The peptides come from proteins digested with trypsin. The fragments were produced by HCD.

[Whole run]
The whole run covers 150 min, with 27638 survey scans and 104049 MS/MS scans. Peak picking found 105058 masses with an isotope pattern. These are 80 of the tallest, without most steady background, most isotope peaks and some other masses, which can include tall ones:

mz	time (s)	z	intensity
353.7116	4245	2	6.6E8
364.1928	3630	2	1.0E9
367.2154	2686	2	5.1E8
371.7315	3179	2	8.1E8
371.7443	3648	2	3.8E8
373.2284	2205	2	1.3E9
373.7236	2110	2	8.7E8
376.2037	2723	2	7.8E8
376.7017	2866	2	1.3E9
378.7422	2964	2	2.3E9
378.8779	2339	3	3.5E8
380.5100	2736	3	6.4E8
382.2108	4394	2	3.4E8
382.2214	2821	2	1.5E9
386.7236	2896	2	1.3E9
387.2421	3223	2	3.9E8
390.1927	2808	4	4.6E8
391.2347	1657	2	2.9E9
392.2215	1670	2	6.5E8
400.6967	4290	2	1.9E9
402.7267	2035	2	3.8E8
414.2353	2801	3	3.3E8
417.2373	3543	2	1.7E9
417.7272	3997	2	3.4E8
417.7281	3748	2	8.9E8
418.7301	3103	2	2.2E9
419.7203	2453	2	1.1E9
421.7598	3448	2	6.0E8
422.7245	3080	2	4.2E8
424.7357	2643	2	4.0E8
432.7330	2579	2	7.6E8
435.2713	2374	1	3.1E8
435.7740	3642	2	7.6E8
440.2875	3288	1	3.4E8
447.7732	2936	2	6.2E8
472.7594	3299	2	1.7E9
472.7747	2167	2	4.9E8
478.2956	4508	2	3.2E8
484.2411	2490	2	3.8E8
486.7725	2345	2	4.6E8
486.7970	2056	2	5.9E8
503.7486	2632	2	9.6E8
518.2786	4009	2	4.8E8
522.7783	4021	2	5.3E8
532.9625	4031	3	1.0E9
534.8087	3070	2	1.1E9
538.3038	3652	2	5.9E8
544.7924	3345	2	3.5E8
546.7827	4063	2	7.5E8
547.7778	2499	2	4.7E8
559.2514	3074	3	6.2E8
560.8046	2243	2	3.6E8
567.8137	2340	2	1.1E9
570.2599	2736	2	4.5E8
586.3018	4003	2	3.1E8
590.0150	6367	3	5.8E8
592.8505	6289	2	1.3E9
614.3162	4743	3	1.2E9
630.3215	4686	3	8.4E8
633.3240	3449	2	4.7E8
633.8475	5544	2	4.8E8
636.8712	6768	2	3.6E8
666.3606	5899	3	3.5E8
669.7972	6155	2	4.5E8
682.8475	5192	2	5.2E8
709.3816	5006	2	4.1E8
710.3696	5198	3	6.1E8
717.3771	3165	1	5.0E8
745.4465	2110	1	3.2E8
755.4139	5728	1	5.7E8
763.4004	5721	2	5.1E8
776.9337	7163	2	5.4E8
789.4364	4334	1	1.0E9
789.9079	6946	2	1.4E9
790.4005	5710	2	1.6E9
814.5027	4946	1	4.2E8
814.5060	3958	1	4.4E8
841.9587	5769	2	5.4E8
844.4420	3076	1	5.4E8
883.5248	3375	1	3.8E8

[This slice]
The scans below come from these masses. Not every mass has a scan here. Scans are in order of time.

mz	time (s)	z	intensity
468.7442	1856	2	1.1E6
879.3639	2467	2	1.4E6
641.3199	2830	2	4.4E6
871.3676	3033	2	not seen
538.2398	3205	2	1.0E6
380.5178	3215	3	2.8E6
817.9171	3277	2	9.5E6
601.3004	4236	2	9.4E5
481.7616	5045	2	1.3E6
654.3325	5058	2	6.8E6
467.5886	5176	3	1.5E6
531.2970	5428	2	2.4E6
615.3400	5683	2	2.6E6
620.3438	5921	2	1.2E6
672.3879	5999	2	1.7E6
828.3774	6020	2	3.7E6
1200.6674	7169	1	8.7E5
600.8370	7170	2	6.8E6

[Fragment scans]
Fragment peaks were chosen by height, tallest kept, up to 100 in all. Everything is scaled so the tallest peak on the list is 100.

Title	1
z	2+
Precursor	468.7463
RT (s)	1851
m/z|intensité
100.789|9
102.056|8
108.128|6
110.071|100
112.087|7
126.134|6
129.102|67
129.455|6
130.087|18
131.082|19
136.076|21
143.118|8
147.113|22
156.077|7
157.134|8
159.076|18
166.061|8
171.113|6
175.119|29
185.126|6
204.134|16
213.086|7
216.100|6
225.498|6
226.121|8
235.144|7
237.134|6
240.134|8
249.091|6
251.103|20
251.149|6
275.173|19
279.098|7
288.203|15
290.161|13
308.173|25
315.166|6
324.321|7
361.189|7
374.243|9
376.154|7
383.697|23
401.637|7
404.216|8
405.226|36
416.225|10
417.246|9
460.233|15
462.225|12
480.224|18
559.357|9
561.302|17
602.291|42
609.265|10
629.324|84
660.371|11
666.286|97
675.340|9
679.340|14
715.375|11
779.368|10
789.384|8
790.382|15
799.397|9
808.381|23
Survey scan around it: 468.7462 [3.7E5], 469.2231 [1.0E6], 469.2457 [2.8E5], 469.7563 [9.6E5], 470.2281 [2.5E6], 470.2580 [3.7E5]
Leading candidate: KEW[Trp->Kynurenin]DVAGK
Probability correct: 35%
Peak assignments:
102.056,imm(E)
129.102,y1-H2O
130.087,y1-NH3
147.113,y1
204.134,y2
240.134,b2-H2O
275.173,y3
374.243,y4
460.233,prec-NH3 2+
679.340,y6
790.382,b7
808.381,y7

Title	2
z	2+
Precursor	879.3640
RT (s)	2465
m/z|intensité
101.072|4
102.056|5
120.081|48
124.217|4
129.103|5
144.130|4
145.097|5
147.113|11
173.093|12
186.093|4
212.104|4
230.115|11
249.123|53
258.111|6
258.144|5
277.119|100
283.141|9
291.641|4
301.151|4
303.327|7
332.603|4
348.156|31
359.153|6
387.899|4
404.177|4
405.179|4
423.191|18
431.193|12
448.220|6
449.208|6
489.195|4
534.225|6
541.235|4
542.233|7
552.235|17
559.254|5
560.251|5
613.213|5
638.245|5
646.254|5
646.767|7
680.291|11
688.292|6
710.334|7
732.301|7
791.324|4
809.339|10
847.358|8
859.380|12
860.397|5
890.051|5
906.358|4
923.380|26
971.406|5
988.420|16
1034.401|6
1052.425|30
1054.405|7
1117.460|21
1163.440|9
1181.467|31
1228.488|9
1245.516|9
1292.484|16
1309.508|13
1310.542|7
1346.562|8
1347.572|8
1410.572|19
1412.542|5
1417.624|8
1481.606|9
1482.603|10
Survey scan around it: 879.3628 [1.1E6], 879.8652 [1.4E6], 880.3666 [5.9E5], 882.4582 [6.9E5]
Leading candidate: FEATQEENEQEM[Oxidation]EK
Probability correct: 99%
Peak assignments:
101.072,imm(Q)
102.056,imm(E)
120.081,imm(F)
129.103,y1-H2O
145.097,int(AT-CO)
147.113,y1
173.093,int(AT)
212.104,int(TQ-H2O)
230.115,int(TQ)
249.123,a2
258.111,int(QE)
258.144,y2-H2O
277.119,b2
283.141,int(ATQ-H2O)
301.151,int(ATQ)
348.156,b3
405.179,y3-H2O
423.191,y3
431.193,b4-H2O
449.208,b4
534.225,y4-H2O
552.235,y4
559.254,b5-H2O
646.254,y10-H2O 2+
680.291,y5
688.292,b6-H2O
732.301,y12-H2O 2+
791.324,y6-H2O
809.339,y6
859.380,y7-CH4SO
906.358,y7-NH3
923.380,y7
988.420,y8-CH4SO
1052.425,y8
1117.460,y9-CH4SO
1181.467,y9
1410.572,y11
1481.606,y12
1482.603,y12 isotope

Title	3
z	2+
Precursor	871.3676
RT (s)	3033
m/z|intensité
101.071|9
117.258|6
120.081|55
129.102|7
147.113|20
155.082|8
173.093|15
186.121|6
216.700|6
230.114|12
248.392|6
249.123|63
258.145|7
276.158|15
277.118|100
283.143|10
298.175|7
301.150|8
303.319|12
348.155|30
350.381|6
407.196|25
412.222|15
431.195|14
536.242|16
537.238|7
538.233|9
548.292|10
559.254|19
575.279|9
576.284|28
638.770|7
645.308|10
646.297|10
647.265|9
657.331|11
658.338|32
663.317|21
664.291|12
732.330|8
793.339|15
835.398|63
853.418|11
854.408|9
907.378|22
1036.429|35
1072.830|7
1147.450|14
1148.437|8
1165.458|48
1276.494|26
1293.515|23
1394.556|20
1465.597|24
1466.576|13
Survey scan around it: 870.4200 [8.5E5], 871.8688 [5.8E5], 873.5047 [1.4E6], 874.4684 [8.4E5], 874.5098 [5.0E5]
Relative to scan 2, the neutral mass is about 15.99 Da lighter. The peaks in common include scan 2's b2, b3 and y1. Moved by the same mass: scan 2's y3 to 407.196, y4 to 536.242, y5 to 664.291, y6 to 793.339, y7 to 907.378.
Leading candidate: FEATQEENEQEMEK
Probability correct: 99%
Peak assignments:
101.071,imm(Q)
120.081,imm(F)
129.102,y1-H2O
147.113,y1
155.082,int(AT-H2O)
173.093,int(AT)
230.114,int(TQ)
249.123,a2
258.145,y2-H2O
276.158,y2
277.118,b2
301.150,int(ATQ)
348.155,b3
407.196,y3
431.195,b4-H2O
536.242,y4
559.254,b5-H2O
646.297,y5-H2O
647.265,y10 2+
664.291,y5
793.339,y6
907.378,y7
1036.429,y8
1147.450,y9-H2O
1148.437,y9-NH3
1165.458,y9
1276.494,y10-NH3
1293.515,y10
1394.556,y11
1465.597,y12
1466.576,b12

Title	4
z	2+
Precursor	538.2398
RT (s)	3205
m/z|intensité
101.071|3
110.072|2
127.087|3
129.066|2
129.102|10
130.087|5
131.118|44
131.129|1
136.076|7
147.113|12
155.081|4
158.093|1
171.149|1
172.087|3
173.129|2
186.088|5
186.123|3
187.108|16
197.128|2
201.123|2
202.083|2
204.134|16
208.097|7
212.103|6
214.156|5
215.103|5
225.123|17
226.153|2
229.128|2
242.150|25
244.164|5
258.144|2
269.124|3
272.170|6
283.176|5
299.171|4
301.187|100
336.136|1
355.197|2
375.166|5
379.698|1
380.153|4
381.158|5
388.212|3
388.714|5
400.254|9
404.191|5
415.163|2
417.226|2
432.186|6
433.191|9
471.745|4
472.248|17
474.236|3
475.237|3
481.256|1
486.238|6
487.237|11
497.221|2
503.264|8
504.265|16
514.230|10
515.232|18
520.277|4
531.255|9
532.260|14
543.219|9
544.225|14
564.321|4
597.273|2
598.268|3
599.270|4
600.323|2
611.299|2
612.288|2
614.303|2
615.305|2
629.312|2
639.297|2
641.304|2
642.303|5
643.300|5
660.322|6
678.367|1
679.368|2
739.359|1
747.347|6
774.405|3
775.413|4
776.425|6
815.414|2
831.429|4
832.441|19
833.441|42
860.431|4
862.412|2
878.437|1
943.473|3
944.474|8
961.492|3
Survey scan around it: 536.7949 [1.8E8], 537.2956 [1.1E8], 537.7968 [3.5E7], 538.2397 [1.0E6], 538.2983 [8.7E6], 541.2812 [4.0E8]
Leading candidate: no reliable match

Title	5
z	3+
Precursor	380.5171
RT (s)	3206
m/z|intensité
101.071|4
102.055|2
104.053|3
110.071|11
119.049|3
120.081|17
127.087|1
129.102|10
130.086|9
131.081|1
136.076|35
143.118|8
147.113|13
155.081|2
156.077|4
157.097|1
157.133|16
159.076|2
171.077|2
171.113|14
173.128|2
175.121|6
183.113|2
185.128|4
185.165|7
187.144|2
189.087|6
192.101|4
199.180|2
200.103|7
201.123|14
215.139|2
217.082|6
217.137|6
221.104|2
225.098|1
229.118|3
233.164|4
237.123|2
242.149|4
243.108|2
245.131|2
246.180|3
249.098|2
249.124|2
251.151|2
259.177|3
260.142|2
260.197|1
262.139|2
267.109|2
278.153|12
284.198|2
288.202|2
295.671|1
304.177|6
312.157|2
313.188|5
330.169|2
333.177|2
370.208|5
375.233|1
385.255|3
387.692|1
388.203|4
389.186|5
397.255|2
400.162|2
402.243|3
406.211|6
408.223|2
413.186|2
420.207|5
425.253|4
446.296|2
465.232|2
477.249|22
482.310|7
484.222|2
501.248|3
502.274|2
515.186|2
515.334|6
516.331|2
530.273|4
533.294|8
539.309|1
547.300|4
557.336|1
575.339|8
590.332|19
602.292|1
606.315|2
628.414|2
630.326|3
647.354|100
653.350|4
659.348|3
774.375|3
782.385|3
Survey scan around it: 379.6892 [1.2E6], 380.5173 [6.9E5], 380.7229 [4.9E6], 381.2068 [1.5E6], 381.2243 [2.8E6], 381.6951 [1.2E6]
Leading candidate: YTTDFDHIK
Probability correct: 99%
Peak assignments:
110.071,imm(H)
120.081,imm(F)
129.102,y1-H2O
130.086,y1-NH3
136.076,imm(Y)
147.113,y1
237.123,a2
260.197,y2
387.692,y6 2+
397.255,y3
659.348,y5
774.375,y6

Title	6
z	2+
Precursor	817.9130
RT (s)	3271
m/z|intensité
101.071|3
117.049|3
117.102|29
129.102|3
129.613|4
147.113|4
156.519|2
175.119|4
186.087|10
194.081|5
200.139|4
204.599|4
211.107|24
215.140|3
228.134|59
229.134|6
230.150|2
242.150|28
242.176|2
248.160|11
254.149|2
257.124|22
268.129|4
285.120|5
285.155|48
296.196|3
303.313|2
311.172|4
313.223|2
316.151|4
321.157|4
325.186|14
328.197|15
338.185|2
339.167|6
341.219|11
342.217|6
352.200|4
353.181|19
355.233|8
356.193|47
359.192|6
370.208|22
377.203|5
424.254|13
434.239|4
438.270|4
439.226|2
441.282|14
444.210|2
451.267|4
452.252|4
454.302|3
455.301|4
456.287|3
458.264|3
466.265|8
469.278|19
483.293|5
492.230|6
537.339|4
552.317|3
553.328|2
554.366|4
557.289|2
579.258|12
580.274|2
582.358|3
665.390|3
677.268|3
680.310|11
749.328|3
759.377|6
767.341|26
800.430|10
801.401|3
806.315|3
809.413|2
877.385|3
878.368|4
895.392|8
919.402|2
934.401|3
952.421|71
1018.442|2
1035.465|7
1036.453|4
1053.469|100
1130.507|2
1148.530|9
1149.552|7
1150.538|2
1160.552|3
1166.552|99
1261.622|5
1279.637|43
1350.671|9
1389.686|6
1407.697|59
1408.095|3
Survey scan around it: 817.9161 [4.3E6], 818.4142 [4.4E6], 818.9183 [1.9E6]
Leading candidate: VQGAILTGQSTSDETK
Probability correct: 99%
Peak assignments:
101.071,imm(Q)
129.102,y1-H2O
147.113,y1
186.087,int(QG)
200.139,a2
211.107,b2-NH3
215.140,int(LT)
228.134,b2
230.150,y2-H2O
242.150,int(GAI)
248.160,y2
257.124,int(QGA)
268.129,b3-NH3
285.155,b3
328.197,a4
338.185,b4-H2O
339.167,b4-NH3
355.233,int(GAIL)
356.193,b4
359.192,y3-H2O
370.208,int(QGAI)
377.203,y3
441.282,a5
451.267,b5-H2O
452.252,b5-NH3
469.278,b5
492.230,y4
554.366,a6
579.258,y5
582.358,b6
680.310,y6
749.328,y7-H2O
759.377,y15-H2O 2+
767.341,y7
877.385,y8-H2O
878.368,y8-NH3
895.392,y8
952.421,y9
1035.465,y10-H2O
1053.469,y10
1166.552,y11
1261.622,y12-H2O
1279.637,y12
1350.671,y13
1389.686,y14-H2O
1407.697,y14

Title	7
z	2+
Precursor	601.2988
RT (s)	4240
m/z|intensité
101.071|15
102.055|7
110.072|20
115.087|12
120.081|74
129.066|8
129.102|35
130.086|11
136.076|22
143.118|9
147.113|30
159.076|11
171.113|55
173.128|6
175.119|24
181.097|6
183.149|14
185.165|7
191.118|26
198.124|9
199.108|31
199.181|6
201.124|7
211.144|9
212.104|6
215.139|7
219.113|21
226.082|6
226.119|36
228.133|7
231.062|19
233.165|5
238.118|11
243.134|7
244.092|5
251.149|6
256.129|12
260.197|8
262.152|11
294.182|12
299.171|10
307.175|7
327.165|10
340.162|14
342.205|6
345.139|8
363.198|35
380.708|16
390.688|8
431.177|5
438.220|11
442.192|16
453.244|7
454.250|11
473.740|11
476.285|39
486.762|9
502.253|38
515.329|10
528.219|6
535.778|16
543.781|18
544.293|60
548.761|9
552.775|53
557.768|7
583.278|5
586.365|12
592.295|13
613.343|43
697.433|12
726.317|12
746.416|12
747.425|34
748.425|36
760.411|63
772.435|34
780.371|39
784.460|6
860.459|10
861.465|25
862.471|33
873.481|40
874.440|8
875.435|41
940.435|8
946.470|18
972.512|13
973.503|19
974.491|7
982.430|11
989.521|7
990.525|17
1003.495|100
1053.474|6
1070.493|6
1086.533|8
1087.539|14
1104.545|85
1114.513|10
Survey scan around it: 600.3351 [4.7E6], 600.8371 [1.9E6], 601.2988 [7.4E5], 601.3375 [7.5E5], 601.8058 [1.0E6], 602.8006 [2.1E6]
Leading candidate: PTGADFHITSR
Probability correct: 99%
Peak assignments:
101.071,int(GA-CO)
110.072,imm(H)
120.081,imm(F)
129.066,int(GA)
159.076,int(TG)
171.113,a2
175.119,y1
181.097,b2-H2O
199.108,b2
215.139,int(IT)
228.133,a3
238.118,b3-H2O
244.092,int(GAD)
251.149,int(HI)
256.129,b3
262.152,y2
299.171,a4
307.175,y5 2+
327.165,b4
345.139,int(TGAD)
363.198,y3
380.708,y6 2+
438.220,y7 2+
442.192,b5
473.740,y8 2+
476.285,y4
502.253,y9 2+
552.775,y10 2+
592.295,prec-H2O 2+
613.343,y5
726.317,b7
760.411,y6
875.435,y7
946.470,y8
1003.495,y9
1086.533,y10-H2O
1104.545,y10

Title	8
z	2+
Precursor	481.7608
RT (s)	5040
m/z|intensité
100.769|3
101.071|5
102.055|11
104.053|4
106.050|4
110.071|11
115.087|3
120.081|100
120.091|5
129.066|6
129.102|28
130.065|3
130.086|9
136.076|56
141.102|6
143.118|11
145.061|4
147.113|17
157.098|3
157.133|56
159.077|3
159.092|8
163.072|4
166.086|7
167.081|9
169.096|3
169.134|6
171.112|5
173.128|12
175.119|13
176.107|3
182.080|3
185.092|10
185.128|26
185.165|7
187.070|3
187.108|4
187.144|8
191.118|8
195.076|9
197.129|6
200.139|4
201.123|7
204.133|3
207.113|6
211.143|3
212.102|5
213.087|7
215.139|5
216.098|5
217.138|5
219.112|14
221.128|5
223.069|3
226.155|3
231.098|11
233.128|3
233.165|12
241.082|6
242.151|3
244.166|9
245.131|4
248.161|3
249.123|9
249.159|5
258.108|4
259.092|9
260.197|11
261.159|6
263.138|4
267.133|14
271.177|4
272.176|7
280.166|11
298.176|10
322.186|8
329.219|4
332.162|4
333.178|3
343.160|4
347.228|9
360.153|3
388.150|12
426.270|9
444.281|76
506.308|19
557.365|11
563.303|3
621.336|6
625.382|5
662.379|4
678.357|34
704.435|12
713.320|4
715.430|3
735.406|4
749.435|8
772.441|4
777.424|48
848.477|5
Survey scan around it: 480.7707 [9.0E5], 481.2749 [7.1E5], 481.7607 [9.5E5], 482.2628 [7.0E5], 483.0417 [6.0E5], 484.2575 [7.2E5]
Leading candidate: EEFLPSLK
Probability correct: 95%
Peak assignments:
102.055,a1
120.081,imm(F)
129.102,y1-H2O
130.086,y1-NH3
147.113,y1
231.098,a2
241.082,b2-H2O
259.092,b2
260.197,y2
280.166,int(LPS-H2O)
298.176,int(LPS)
329.219,y3-H2O
347.228,y3
388.150,b3-H2O
426.270,y4-H2O
444.281,y4
557.365,y5
704.435,y6

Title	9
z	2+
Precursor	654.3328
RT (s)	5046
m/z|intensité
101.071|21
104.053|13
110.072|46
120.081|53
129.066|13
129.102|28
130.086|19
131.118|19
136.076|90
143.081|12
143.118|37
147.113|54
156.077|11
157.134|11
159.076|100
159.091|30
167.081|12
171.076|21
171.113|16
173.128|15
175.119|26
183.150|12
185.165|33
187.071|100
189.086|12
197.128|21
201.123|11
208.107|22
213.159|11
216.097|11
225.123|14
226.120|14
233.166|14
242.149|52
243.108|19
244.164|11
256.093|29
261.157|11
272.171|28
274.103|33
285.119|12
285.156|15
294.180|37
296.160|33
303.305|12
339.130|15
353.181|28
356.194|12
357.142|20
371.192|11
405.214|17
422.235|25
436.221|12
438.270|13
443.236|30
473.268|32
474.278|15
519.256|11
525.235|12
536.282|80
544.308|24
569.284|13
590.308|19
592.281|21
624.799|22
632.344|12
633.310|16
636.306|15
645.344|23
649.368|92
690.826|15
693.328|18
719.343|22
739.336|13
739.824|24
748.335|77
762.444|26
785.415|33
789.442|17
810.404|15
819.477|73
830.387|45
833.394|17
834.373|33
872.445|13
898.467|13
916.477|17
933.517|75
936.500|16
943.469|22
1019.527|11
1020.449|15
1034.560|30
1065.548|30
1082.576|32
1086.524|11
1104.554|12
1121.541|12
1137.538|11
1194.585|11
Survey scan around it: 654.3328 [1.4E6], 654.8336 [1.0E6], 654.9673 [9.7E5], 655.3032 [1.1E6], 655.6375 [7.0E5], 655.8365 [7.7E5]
Leading candidate: DASTNGLINQFK
Probability correct: 99%
Peak assignments:
101.071,imm(Q)
120.081,imm(F)
129.102,y1-H2O
130.086,y1-NH3
147.113,y1
159.076,a2
187.071,b2
256.093,b3-H2O
274.103,b3
285.156,int(NGL)
294.180,y2
356.194,int(INQ)
357.142,b4-H2O
405.214,y3-NH3
422.235,y3
519.256,y4-NH3
536.282,y4
632.344,y5-NH3
649.368,y5
762.444,y6
819.477,y7
916.477,y8-NH3
933.517,y8
1034.560,y9
1104.554,y10-NH3

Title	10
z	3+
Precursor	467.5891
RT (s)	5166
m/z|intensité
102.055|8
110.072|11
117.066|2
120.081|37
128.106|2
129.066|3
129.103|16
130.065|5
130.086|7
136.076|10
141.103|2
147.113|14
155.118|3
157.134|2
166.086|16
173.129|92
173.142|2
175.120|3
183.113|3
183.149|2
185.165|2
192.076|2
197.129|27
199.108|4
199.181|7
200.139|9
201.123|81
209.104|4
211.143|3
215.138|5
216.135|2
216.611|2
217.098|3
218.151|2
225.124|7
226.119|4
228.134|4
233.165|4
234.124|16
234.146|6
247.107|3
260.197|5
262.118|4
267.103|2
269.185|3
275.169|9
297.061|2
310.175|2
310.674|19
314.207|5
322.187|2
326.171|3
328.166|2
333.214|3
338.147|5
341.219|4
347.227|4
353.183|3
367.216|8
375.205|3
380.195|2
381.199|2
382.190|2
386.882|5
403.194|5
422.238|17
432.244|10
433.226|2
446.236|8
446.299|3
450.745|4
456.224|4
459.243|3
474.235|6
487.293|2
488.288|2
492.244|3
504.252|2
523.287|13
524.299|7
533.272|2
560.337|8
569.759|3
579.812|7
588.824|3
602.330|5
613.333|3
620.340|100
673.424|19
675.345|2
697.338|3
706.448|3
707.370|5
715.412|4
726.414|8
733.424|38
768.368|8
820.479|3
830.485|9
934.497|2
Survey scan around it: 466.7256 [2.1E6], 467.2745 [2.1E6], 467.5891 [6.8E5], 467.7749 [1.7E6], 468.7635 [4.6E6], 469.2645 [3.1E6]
Leading candidate: [Gln->pyro-Glu]-QLELAHLEHSLK
Probability correct: 90%
Peak assignments:
102.055,imm(E)
110.072,imm(H)
129.103,y1-H2O
130.086,y1-NH3
147.113,y1
197.129,a2
225.124,b2
260.197,y2
326.171,a3
347.227,y3
432.244,y7 2+
459.243,b8 2+
524.299,y9 2+
579.812,y10-H2O 2+
588.824,y10 2+
613.333,y5
675.345,b6
726.414,y6
934.497,y8

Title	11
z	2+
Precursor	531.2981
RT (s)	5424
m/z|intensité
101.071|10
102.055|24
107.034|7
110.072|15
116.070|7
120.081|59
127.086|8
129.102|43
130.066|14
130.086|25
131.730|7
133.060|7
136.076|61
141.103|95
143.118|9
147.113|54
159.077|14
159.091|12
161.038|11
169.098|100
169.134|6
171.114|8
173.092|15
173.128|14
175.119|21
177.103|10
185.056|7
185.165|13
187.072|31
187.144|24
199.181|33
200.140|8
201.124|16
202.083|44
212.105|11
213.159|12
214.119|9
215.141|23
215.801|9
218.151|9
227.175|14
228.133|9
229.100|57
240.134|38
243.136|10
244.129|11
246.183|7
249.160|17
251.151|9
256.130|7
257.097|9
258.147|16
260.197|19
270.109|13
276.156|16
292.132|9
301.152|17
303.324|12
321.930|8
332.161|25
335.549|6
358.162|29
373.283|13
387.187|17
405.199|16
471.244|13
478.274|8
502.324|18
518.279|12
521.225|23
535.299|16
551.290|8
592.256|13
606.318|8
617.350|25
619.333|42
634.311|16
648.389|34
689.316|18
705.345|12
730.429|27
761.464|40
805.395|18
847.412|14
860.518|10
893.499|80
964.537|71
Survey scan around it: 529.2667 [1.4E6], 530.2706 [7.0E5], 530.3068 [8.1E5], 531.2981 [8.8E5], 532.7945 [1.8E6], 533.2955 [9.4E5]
Leading candidate: PAYIDELIK
Probability correct: 99%
Peak assignments:
102.055,imm(E)
129.102,y1-H2O
130.086,y1-NH3
136.076,imm(Y)
141.103,a2
147.113,y1
169.098,b2
260.197,y2
332.161,b3
358.162,int(IDE)
373.283,y3
471.244,int(IDEL)
502.324,y4
521.225,int(YIDE)
617.350,y5
689.316,b6
730.429,y6
893.499,y7
964.537,y8

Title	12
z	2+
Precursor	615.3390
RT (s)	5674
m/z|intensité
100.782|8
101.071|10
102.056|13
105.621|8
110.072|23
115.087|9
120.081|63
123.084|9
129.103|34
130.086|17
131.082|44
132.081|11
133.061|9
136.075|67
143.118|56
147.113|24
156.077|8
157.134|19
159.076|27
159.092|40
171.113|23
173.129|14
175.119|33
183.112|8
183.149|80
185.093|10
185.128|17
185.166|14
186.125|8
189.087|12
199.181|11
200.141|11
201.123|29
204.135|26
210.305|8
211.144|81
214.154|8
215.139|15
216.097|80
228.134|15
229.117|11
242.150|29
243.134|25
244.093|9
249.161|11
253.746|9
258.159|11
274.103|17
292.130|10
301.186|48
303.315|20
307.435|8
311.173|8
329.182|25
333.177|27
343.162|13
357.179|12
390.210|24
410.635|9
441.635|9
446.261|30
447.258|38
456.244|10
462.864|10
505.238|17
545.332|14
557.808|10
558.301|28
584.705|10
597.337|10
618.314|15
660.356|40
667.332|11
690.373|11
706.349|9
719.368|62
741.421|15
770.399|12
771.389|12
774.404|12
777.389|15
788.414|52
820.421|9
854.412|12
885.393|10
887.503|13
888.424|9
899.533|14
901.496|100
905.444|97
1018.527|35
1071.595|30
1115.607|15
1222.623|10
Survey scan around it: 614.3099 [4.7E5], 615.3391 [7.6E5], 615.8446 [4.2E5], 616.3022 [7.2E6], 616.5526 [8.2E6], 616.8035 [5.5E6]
Leading candidate: SAGILQDVIEGK
Probability correct: 99%
Peak assignments:
101.071,imm(Q)
102.056,imm(E)
129.103,y1-H2O
130.086,y1-NH3
131.082,a2
147.113,y1
159.076,b2
186.125,y2-H2O
204.135,y2
216.097,b3
242.150,int(AGI)
301.186,a4
311.173,b4-H2O
329.182,b4
333.177,y3
343.162,int(QDV)
357.179,int(LQD)
446.261,y4
456.244,int(LQDV)
545.332,y5
660.356,y6
770.399,y7-H2O
771.389,y7-NH3
788.414,y7
901.496,y8
1071.595,y10

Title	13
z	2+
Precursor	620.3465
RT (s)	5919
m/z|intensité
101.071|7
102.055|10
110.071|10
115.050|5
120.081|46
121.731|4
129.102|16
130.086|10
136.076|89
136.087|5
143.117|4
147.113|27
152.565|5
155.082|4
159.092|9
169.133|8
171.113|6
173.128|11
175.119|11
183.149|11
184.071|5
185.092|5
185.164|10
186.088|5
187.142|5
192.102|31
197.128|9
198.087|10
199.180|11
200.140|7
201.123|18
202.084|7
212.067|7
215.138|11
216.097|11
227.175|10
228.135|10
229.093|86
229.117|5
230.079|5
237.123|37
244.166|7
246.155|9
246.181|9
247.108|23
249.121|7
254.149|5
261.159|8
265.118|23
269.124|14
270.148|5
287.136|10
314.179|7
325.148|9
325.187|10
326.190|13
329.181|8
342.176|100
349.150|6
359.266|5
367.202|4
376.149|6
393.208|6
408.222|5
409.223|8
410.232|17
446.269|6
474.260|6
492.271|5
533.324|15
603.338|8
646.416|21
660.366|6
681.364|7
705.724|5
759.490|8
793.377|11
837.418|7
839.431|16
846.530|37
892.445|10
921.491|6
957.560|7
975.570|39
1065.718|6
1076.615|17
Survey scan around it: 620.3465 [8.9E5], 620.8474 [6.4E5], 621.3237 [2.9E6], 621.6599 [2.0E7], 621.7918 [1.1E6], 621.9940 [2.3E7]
Leading candidate: YTESLLSSLVK
Probability correct: 99%
Peak assignments:
102.055,imm(E)
129.102,y1-H2O
130.086,y1-NH3
136.076,imm(Y)
147.113,y1
237.123,a2
246.181,y2
247.108,b2-H2O
265.118,b2
359.266,y3
376.149,b3-H2O
533.324,y5
646.416,y6
759.490,y7
846.530,y8
957.560,y9-H2O
975.570,y9
1076.615,y10

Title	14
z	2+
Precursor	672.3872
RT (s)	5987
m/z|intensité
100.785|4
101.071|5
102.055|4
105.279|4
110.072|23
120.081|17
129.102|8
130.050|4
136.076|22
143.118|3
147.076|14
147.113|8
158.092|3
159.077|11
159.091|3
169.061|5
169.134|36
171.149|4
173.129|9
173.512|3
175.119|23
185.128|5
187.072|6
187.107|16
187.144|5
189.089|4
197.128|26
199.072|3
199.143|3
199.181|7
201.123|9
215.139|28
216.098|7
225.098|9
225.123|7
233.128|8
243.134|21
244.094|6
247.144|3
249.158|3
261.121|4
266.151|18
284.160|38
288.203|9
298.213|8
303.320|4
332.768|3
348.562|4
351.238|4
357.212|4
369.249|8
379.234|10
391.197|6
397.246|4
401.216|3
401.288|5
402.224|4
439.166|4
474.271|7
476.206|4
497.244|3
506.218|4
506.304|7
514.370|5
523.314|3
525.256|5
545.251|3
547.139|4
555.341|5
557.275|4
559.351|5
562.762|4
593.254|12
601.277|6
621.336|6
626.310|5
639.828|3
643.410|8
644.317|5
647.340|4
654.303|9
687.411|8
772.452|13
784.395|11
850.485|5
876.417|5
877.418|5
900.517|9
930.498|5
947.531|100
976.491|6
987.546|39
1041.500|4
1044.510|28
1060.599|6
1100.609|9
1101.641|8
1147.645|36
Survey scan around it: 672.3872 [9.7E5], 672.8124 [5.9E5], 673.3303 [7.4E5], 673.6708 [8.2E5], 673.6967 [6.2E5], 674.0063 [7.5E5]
Leading candidate: PVSLPYGAGTLLR
Probability correct: 99%
Peak assignments:
136.076,imm(Y)
158.092,y1-NH3
169.134,a2
175.119,y1
197.128,b2
266.151,b3-H2O
284.160,b3
288.203,y2
369.249,a4
379.234,b4-H2O
397.246,b4
401.288,y3
474.271,y9 2+
559.351,y5
687.411,y7
850.485,y8
930.498,y9-NH3
947.531,y9
1147.645,y11

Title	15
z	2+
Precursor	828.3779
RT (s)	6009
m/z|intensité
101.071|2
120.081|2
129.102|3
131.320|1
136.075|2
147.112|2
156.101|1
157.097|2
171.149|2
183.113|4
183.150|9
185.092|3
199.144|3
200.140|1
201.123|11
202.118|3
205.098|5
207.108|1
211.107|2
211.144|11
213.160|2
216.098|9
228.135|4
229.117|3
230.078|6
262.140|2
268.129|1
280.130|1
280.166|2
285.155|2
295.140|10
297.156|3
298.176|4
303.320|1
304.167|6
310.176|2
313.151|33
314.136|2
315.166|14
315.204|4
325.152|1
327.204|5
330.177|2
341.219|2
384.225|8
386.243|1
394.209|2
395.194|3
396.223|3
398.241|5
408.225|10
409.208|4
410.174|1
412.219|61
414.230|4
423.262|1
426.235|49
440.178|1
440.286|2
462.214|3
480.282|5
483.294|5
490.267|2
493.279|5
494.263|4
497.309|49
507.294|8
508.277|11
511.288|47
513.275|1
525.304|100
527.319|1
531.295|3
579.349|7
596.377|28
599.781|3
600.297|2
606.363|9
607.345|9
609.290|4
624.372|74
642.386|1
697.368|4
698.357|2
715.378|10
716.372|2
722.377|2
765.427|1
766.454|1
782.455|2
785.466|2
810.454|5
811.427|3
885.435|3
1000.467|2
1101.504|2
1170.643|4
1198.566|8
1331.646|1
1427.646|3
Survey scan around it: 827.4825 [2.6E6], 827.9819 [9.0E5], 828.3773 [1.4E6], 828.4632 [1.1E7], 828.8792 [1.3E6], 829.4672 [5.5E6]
Leading candidate: EVGGDPTDYLFAEDK
Probability correct: 90%
Peak assignments:
120.081,imm(F)
129.102,y1-H2O
136.075,imm(Y)
147.112,y1
201.123,a2
211.107,b2-H2O
229.117,b2
262.140,y2
268.129,b3-H2O
325.152,b4-H2O
440.178,b5-H2O
462.214,y4
599.781,y10 2+
609.290,y5
722.377,y6
885.435,y7
1000.467,y8
1101.504,y9
1198.566,y10
1427.646,y13

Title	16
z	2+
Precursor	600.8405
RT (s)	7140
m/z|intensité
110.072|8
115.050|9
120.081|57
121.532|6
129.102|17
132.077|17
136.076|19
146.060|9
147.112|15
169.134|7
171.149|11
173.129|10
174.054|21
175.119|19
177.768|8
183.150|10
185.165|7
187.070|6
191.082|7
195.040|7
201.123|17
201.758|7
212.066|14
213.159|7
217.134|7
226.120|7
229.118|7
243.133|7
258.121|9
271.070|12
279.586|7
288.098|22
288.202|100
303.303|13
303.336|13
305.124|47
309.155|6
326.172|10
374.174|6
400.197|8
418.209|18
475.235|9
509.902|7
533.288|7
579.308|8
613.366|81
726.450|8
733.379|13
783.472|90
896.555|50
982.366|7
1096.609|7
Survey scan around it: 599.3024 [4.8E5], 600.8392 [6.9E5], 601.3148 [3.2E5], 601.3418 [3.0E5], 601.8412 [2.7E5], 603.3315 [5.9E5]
Leading candidate: NW[Trp->Kynurenin]LGLPIDIR
Probability correct: 90%
Peak assignments:
175.119,y1
201.123,int(ID-CO)
229.118,int(ID)
288.098,b2-NH3
288.202,y2
305.124,b2
326.172,int(PID)
400.197,b3-H2O
418.209,b3
613.366,y5
726.450,y6
783.472,y7
896.555,y8

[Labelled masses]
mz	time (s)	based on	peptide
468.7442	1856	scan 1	KEW[Trp->Kynurenin]DVAGK (only a guess)
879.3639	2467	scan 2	FEATQEENEQEM[Oxidation]EK
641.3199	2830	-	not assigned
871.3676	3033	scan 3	FEATQEENEQEMEK
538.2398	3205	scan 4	not assigned
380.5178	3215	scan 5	YTTDFDHIK
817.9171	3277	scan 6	VQGAILTGQSTSDETK
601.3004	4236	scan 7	PTGADFHITSR
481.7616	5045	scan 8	EEFLPSLK
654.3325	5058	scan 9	DASTNGLINQFK
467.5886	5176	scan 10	[Gln->pyro-Glu]-QLELAHLEHSLK
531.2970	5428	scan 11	PAYIDELIK
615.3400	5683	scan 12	SAGILQDVIEGK
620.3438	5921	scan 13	YTESLLSSLVK
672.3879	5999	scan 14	PVSLPYGAGTLLR
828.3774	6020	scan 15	EVGGDPTDYLFAEDK
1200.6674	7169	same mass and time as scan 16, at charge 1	NW[Trp->Kynurenin]LGLPIDIR
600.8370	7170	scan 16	NW[Trp->Kynurenin]LGLPIDIR